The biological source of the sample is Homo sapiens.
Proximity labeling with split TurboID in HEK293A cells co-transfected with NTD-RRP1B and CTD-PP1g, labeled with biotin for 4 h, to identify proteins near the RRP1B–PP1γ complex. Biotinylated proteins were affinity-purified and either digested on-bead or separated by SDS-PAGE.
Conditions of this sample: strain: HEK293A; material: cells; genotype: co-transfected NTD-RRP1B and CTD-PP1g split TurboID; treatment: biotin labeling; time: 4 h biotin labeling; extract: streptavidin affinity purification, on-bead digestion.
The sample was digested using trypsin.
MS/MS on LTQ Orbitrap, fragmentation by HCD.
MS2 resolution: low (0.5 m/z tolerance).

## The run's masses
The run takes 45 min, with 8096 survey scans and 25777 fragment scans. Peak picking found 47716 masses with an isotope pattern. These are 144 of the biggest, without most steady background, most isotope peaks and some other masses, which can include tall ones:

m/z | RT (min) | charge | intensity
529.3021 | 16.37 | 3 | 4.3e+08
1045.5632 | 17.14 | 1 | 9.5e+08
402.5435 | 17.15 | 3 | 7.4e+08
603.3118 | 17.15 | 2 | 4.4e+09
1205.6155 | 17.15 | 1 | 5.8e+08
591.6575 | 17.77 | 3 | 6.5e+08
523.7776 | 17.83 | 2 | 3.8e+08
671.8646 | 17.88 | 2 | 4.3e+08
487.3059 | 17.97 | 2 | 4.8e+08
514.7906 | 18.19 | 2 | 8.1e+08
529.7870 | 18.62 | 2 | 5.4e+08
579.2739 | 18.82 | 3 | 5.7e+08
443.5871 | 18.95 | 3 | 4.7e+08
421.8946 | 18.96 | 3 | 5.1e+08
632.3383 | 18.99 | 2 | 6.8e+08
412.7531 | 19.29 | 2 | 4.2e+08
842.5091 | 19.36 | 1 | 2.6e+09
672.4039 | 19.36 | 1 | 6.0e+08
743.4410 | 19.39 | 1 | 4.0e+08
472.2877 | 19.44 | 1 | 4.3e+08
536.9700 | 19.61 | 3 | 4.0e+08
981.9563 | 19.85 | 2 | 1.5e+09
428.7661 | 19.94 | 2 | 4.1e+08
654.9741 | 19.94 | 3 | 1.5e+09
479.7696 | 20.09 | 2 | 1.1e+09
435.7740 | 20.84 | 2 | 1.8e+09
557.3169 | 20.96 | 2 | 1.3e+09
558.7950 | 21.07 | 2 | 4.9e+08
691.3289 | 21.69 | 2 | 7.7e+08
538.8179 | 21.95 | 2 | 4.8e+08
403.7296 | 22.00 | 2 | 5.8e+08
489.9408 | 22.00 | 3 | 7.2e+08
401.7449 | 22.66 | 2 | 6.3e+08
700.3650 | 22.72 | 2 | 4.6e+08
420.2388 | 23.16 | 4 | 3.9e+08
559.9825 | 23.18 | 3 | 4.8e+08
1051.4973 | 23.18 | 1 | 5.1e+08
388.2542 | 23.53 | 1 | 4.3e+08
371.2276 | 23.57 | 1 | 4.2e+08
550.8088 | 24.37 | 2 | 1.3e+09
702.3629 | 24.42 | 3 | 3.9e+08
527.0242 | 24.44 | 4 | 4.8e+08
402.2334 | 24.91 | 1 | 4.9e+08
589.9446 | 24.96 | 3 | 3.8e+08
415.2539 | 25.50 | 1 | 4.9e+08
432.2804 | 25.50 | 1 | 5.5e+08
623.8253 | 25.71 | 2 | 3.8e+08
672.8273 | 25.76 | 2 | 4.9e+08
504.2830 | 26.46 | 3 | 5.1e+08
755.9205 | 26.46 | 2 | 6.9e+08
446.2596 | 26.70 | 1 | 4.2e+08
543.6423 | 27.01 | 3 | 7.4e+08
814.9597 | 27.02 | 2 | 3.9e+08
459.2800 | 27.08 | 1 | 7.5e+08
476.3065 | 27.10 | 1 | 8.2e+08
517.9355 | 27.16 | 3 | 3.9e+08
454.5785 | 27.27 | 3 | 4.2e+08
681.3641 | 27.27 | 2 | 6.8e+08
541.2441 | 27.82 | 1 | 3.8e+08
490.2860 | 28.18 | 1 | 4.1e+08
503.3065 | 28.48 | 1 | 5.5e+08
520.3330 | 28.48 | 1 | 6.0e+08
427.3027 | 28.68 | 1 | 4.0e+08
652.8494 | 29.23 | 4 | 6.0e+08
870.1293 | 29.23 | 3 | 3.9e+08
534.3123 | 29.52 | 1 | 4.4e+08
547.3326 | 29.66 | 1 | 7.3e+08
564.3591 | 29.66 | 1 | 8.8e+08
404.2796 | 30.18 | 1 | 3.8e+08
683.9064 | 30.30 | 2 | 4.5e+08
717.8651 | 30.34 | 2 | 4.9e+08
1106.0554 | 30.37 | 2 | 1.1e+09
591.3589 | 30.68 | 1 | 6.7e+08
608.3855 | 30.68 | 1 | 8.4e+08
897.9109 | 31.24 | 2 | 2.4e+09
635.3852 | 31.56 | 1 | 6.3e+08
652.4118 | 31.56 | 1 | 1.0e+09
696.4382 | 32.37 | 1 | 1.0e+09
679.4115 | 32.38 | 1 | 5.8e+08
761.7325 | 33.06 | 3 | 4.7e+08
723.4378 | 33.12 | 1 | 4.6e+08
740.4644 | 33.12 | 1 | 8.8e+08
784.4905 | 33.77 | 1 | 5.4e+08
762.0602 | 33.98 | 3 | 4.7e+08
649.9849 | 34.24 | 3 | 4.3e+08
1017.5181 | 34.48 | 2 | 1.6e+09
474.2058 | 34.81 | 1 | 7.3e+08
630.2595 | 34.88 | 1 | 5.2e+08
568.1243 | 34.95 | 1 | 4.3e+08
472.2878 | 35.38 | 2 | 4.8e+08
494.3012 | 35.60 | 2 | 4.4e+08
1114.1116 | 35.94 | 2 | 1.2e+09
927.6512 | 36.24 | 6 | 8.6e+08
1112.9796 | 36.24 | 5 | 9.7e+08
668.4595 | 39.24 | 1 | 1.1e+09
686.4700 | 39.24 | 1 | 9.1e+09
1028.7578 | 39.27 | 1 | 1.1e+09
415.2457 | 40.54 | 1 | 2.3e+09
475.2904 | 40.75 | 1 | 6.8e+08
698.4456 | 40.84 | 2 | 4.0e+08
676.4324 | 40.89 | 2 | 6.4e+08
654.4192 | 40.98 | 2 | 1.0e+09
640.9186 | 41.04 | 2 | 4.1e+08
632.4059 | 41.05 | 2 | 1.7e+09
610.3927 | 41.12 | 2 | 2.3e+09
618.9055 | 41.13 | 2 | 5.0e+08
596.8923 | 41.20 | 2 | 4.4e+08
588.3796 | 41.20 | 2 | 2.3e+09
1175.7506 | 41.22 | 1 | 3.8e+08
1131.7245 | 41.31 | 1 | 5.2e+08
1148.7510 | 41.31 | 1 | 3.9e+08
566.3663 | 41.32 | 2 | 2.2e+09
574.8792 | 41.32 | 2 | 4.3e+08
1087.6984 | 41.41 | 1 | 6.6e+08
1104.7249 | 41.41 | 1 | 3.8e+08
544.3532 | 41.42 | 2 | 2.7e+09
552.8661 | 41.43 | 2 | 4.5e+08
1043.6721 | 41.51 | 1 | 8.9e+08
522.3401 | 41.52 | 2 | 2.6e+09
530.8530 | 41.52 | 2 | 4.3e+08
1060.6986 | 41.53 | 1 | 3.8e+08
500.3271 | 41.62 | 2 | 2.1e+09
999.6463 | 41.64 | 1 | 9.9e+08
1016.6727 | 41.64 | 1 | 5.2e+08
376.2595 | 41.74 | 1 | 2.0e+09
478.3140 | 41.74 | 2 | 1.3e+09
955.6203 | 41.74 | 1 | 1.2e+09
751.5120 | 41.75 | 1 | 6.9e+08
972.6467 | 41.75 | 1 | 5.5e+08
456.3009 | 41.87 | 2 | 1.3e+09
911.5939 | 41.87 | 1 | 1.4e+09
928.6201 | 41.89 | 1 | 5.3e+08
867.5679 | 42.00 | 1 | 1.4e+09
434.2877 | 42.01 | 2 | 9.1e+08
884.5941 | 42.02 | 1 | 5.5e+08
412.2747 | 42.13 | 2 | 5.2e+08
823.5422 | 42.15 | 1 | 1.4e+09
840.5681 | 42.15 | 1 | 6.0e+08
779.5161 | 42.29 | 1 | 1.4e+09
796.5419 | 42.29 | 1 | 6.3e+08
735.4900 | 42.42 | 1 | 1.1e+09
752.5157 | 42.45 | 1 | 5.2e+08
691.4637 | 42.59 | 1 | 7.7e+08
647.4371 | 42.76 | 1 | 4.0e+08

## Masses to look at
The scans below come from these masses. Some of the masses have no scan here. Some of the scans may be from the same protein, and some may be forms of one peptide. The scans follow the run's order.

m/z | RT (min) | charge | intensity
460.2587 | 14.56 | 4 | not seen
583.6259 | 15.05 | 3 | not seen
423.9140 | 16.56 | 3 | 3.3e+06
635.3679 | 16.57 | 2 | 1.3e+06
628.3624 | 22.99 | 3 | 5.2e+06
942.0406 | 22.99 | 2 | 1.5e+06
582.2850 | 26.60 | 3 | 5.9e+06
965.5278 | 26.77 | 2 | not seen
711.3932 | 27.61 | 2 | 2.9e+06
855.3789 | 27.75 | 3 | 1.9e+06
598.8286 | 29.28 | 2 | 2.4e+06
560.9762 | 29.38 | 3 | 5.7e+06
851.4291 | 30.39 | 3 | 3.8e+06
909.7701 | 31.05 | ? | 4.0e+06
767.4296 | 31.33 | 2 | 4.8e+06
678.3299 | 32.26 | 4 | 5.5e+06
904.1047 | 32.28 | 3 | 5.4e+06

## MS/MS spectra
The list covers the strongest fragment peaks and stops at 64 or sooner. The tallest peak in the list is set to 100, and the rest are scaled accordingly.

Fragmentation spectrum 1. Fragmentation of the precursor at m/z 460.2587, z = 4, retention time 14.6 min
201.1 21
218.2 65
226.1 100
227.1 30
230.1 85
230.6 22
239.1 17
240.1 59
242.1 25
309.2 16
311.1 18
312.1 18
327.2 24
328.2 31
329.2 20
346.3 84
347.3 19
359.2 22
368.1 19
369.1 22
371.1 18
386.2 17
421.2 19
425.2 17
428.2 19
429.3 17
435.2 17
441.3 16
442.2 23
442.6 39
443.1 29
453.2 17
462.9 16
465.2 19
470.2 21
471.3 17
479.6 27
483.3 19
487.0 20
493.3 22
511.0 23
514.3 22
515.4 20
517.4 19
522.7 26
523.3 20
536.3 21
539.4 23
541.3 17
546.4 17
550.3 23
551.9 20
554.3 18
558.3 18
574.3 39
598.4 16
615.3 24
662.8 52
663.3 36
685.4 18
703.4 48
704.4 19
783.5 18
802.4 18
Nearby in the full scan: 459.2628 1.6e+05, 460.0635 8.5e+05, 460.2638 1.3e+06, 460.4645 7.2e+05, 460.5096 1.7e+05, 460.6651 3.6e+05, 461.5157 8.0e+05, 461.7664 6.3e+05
Assigned peaks:
359.2	y3 +PSR
550.3	y9++
663.3	y11++ +PK
442.6	y11+++
514.3	b5
Sequences that fit:
1) AIVTEPKTEKPERPSR (90%)

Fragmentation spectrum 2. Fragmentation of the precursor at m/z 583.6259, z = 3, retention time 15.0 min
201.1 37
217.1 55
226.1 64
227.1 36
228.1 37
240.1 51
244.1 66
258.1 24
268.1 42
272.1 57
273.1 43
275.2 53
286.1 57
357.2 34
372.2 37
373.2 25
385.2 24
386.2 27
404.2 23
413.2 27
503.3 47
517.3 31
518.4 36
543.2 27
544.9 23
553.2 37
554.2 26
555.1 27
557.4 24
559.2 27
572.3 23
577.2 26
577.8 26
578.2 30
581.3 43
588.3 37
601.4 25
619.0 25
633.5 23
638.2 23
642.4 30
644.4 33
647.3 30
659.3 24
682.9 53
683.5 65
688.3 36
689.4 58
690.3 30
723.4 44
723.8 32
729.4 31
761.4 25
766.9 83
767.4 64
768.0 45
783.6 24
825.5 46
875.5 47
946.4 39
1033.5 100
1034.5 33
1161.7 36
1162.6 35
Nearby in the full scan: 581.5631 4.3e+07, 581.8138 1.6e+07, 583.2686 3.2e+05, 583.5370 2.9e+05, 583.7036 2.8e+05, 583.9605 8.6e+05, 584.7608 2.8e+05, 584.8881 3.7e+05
Assigned peaks:
275.2	y2 +KK
404.2	y3 +E
503.3	y4 +V
689.4	y6 +GE
875.5	y8 +GE
946.4	y9 +A
1033.5	y10 +S
517.3	y10++
1161.7	y11 +K
581.3	y11++
723.4	y14++ +ANV
766.9	y15++ +S
217.1	b2 +DT
588.3	b6
559.2	b12++
258.1	y2-NH3
386.2	y3-H2O
286.1	b3-H2O
357.2	b4-H2O
577.8	prec-H2O+++
690.3	y6 isotope
1034.5	y10 isotope
Sequences that fit:
1) DTSANVKSAGEGEVEKK (99%)

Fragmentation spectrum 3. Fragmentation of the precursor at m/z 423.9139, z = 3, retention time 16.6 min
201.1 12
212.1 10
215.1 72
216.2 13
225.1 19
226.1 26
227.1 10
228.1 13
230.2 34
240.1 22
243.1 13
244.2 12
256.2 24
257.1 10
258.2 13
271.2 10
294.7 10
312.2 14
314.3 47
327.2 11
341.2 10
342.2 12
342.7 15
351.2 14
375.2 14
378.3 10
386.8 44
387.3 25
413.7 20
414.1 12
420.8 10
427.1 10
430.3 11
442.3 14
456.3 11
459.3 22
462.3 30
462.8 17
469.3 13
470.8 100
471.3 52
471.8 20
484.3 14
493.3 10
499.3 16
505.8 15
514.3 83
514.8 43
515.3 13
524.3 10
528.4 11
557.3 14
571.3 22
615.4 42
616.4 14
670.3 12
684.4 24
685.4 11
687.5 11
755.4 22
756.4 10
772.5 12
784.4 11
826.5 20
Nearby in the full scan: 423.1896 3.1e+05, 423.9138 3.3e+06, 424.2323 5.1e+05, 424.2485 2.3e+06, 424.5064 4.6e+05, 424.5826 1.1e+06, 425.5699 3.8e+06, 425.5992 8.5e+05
Assigned peaks:
459.3	y3 +KRR
230.2	y3++
351.2	y5++ +LE
772.5	y6 +A
386.8	y6++
471.3	y8++ +PA
314.3	y8+++
514.3	y9++ +S
243.1	b2 +EL
427.1	b4 +SP
225.1	b2-H2O
312.2	b3-H2O
215.1	a2
571.3	y4-NH3 or y10++
Sequences that fit:
1) ELSPAALEKRR (99%)

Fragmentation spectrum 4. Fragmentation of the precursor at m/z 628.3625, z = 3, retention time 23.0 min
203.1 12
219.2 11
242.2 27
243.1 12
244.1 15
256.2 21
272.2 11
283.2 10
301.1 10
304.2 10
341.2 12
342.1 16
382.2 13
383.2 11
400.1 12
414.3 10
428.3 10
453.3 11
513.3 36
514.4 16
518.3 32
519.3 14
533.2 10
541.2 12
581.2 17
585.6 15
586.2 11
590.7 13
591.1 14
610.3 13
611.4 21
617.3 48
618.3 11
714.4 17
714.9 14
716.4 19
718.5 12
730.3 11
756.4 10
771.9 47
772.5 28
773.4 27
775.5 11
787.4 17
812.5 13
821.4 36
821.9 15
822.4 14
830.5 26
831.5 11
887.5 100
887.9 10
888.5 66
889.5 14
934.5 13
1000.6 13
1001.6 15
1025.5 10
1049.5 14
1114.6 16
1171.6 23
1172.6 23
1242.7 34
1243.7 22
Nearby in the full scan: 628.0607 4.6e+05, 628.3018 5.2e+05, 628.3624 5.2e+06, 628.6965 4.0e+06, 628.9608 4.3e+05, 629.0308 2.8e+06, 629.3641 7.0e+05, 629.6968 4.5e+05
Assigned peaks:
304.2	y2 +ER
518.3	y4 +TI
617.3	y5 +V
716.4	y6 +V
773.4	y7 +G
830.5	y8 +G
887.5	y9 +G
1000.6	y10 +L
1114.6	y11 +N
1171.6	y12 +G
586.2	y12++
1242.7	y13 +A
714.4	y15++ +GK
771.9	y16++ +N[Deamidated]
821.4	y17++ +V
242.2	b2 +IK
341.2	b3 +V
513.3	b5 +N[Deamidated]G
756.4	y7-NH3
428.3	a4
812.5	y8-H2O or y17-H2O++
514.4	b5 isotope
519.3	y4 isotope
618.3	y5 isotope
831.5	y8 isotope
1243.7	y13 isotope
Sequences that fit:
1) IKVN[Deamidated]GKAGNLGGGVVTIER (85%)

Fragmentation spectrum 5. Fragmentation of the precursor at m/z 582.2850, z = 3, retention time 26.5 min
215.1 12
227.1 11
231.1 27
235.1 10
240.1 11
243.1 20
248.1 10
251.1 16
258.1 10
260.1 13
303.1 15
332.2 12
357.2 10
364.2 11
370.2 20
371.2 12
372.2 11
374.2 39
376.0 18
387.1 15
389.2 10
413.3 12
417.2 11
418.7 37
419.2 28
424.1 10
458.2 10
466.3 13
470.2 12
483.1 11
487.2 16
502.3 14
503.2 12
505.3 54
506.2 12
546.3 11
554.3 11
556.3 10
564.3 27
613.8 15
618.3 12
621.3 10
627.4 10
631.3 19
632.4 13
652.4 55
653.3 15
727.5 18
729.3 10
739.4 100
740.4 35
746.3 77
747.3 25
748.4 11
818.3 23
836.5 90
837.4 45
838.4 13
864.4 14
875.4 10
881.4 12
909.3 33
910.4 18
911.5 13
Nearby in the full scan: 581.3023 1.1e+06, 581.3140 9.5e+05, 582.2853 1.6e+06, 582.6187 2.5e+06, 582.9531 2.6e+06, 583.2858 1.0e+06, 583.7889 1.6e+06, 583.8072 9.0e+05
Assigned peaks:
303.1	y2 +KR
374.2	y3 +A
505.3	y4 +M
652.4	y5 +F
739.4	y6 +S
836.5	y7 +P
418.7	y7++
502.3	b4
631.3	b5 +E
746.3	b6 +D
909.3	b7 +Y
357.2	y3-NH3
729.3	b6-NH3
506.2	y4 isotope
653.3	y5 isotope
740.4	y6 isotope
747.3	b6 isotope
837.4	y7 isotope
910.4	b7 isotope
Sequences that fit:
1) KLEMEDYPSFMAKR (99%)

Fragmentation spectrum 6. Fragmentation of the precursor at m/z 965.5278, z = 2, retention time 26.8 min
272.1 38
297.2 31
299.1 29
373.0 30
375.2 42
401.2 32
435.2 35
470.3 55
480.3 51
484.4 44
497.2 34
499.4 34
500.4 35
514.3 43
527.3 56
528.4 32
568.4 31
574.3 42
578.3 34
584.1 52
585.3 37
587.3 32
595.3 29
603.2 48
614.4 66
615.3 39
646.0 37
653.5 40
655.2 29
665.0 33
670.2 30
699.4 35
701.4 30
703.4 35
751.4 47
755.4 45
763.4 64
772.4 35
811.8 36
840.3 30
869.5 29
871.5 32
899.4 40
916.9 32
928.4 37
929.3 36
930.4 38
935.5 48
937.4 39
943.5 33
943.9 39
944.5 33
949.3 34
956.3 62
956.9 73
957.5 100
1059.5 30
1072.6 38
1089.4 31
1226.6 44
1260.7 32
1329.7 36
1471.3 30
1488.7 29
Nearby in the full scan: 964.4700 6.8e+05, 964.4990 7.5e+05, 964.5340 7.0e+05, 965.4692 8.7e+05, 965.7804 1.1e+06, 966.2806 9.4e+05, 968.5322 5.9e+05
Assigned peaks: none made
Sequences that fit: unassigned

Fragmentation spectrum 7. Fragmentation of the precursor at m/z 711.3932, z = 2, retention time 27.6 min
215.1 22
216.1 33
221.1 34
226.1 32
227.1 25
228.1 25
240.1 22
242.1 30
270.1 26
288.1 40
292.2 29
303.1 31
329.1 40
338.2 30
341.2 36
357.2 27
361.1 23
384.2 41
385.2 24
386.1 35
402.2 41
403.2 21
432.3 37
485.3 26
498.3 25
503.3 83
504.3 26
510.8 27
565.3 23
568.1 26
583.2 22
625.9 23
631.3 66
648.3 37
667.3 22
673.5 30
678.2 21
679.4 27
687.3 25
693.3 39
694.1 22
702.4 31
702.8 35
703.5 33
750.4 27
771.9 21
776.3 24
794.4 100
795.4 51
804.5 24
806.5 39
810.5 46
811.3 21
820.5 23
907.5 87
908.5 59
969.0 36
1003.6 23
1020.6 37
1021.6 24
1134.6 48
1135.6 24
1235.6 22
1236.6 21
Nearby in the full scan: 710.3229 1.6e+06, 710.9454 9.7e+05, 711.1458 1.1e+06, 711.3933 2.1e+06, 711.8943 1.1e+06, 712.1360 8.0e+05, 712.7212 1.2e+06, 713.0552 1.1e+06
Assigned peaks:
303.1	y3 +GVK
432.3	y4 +E
503.3	y5 +A
631.3	y6 +K
794.4	y7 +Y
907.5	y8 +L
1020.6	y9 +L
510.8	y9++
1134.6	y10 +N
568.1	y10++
1235.6	y11 +T
288.1	b2 +WT
402.2	b3 +N
228.1	y2-H2O
485.3	y5-H2O
1003.6	y9-NH3
270.1	b2-H2O
384.2	b3-H2O
498.3	b4-NH3
702.4	prec-H2O++
504.3	y5 isotope
795.4	y7 isotope
908.5	y8 isotope
1021.6	y9 isotope
1135.6	y10 isotope
1236.6	y11 isotope
Sequences that fit:
1) WTNLLYKAEGVK (99%)

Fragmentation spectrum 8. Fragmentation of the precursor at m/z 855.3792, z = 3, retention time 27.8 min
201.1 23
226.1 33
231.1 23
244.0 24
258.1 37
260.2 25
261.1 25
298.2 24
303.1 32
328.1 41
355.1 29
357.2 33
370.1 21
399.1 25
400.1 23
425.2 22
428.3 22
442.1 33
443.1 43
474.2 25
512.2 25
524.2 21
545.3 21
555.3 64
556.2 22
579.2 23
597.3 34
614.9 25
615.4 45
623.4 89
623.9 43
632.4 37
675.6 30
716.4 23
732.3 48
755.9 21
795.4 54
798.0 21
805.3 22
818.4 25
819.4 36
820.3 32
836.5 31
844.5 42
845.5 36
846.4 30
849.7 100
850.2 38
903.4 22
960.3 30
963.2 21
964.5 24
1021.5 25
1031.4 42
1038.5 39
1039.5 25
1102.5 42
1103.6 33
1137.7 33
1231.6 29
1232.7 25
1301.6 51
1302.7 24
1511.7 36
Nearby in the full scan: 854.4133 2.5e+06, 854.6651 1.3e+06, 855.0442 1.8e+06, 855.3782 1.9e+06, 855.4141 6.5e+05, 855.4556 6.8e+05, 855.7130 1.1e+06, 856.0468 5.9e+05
Assigned peaks: none made
Sequences that fit: no reliable match

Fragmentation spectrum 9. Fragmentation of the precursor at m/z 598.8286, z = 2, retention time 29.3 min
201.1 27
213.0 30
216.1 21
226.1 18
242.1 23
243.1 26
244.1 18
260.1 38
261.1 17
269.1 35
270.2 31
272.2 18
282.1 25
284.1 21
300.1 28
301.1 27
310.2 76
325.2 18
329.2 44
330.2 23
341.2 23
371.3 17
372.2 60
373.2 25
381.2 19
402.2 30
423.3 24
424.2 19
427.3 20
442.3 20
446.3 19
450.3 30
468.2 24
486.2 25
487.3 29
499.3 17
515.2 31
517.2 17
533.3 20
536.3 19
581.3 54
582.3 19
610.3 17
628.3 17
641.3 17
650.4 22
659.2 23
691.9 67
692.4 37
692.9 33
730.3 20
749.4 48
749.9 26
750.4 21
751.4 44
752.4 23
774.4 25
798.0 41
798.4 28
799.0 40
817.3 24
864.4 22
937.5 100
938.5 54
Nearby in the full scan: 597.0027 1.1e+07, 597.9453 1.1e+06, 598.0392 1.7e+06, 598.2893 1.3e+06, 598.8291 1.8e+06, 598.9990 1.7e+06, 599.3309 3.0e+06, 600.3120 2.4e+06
Assigned peaks:
310.2	y2 +YK
423.3	y3 +L
536.3	y4 +L
269.1	y4++
650.4	y5 +N
751.4	y6 +T
937.5	y7 +W
533.3	y8++ +K
260.1	b2 +MK
446.3	b3 +W
774.4	b6 +TNL
242.1	b2-H2O
243.1	b2-NH3
752.4	y6 isotope
938.5	y7 isotope
Sequences that fit:
1) MKWTNLLYK (99%)

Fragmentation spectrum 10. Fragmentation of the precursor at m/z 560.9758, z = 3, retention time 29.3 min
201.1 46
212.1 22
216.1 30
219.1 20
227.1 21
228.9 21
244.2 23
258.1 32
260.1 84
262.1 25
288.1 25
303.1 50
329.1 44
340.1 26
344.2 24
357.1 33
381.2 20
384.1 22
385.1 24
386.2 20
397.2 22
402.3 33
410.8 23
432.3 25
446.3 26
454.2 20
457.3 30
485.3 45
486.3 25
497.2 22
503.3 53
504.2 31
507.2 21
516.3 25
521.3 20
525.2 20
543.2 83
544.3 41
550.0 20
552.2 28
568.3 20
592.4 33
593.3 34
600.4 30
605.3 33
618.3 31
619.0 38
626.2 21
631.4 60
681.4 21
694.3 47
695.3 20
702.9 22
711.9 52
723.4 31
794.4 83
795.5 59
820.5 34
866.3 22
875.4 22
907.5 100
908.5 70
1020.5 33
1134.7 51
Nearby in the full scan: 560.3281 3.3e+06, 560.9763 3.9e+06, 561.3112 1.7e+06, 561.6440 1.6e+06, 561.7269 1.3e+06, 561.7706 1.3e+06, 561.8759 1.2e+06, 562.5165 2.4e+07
Against scan 7, this peptide measures about 259.13 Da heavier. The peaks in common include scan 7's y4, y5, y6, y7, y8, y9, y10 and y10++.
Assigned peaks:
303.1	y3 +GVK
432.3	y4 +E
503.3	y5 +A
631.4	y6 +K
794.4	y7 +Y
907.5	y8 +L
454.2	y8++
1020.5	y9 +L
1134.7	y10 +N
568.3	y10++
618.3	y11++ +T
711.9	y12++ +W
260.1	b2 +MK
446.3	b3 +W
908.5	y8 isotope
Sequences that fit:
1) MKWTNLLYKAEGVK (99%)

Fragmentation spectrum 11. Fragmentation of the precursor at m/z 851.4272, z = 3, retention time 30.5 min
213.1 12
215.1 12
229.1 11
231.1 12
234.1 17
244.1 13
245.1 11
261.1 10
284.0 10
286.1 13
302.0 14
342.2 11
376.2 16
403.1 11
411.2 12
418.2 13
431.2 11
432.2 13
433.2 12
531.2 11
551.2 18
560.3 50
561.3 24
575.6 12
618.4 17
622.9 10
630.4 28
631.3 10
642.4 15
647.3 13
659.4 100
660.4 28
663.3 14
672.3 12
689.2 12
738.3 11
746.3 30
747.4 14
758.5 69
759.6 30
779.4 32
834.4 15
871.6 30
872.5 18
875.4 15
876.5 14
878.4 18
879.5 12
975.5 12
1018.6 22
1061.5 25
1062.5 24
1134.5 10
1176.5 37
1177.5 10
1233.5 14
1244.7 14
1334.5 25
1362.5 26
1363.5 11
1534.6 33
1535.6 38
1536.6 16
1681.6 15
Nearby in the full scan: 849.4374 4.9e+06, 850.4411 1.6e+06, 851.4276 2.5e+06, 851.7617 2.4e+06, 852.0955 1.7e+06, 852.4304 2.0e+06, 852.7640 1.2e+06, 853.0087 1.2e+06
Assigned peaks:
560.3	y5
659.4	y6 +V
758.5	y7 +V
871.6	y8 +L
1018.6	y9 +F
689.2	y13++
213.1	b2 +VI
875.4	b7
1061.5	b9 +GE
531.2	b9++
1176.5	b10 +D
1233.5	b11 +G
1362.5	b12 +E
1534.6	b14 +GD
1681.6	b15 +F
642.4	y6-NH3
746.3	b6 or y14++
561.3	y5 isotope
759.6	y7 isotope
872.5	y8 isotope
1177.5	b10 isotope
1363.5	b12 isotope
1535.6	b14 isotope
Sequences that fit:
1) VIDRFDEGEDGEGDFLVVGSIRK (99%)

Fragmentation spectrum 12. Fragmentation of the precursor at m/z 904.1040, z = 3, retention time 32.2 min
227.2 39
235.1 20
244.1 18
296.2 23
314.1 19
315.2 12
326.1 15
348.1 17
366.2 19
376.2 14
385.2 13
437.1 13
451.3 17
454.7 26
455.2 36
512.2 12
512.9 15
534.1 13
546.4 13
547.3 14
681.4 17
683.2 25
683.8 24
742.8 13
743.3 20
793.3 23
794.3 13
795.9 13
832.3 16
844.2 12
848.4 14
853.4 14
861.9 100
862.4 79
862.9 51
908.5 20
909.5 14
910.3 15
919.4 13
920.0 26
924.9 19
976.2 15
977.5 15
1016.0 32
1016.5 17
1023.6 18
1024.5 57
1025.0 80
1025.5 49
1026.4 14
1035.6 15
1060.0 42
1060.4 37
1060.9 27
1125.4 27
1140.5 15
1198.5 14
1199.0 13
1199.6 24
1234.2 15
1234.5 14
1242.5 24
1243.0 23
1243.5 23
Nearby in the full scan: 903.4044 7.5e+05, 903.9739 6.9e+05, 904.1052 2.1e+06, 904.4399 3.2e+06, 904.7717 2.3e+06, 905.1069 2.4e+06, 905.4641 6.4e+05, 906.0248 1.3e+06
Assigned peaks:
451.3	y3 +LYR
681.4	y5 +TE
908.5	y7 +AR
455.2	y7++
1023.6	y8 +D
512.2	y8++
742.8	y12++
793.3	y13++ +T
861.9	y14++ +H
919.4	y15++ +D
976.2	y16++ +I
1025.0	y17++ +P
1060.0	y18++ +A
1199.0	y20++ +FM
1242.5	y21++ +S
227.2	b2 +LL
314.1	b3 +S
1016.0	b18++
296.2	b3-H2O
1125.4	b10 or y19++
909.5	y7 isotope
Sequences that fit:
1) LLSFMAPIDHTTMNDDARTELYR (99%)

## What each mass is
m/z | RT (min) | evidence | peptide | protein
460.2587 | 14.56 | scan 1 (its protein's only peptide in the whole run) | AIVTEPKTEKPERPSR | KIF23 (rests on one peptide)
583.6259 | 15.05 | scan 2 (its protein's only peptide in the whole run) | DTSANVKSAGEGEVEKK | CWC27 (rests on one peptide)
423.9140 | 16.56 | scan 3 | ELSPAALEKRR | SURF6
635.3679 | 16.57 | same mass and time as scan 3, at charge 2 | ELSPAALEKRR | SURF6
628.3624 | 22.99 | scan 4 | IKVN[Deamidated]GKAGNLGGGVVTIER | RPL22
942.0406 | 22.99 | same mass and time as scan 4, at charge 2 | IKVN[Deamidated]GKAGNLGGGVVTIER | RPL22
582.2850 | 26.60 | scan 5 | KLEMEDYPSFMAKR | AATF
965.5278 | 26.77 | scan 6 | unassigned | -
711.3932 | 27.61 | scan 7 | WTNLLYKAEGVK | SURF6
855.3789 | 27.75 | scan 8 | unassigned | -
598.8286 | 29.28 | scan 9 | MKWTNLLYK | SURF6
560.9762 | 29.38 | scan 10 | MKWTNLLYKAEGVK | SURF6
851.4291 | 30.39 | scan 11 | VIDRFDEGEDGEGDFLVVGSIRK | AATF
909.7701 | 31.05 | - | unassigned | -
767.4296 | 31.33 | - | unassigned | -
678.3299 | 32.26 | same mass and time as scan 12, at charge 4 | LLSFMAPIDHTTMNDDARTELYR | AATF
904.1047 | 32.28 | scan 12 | LLSFMAPIDHTTMNDDARTELYR | AATF

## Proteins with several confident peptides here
- Scans 3, 7, 9 and 10: 4 peptides of Surfeit locus protein 6 (SURF6, O75683). These scans cover residues 136-146 and 268-281 of its 361 residues.
- Scans 5, 11 and 12: 3 peptides of Protein AATF (AATF, Q9NY61). These scans cover residues 36-58, 342-355 and 523-545 of its 560 residues.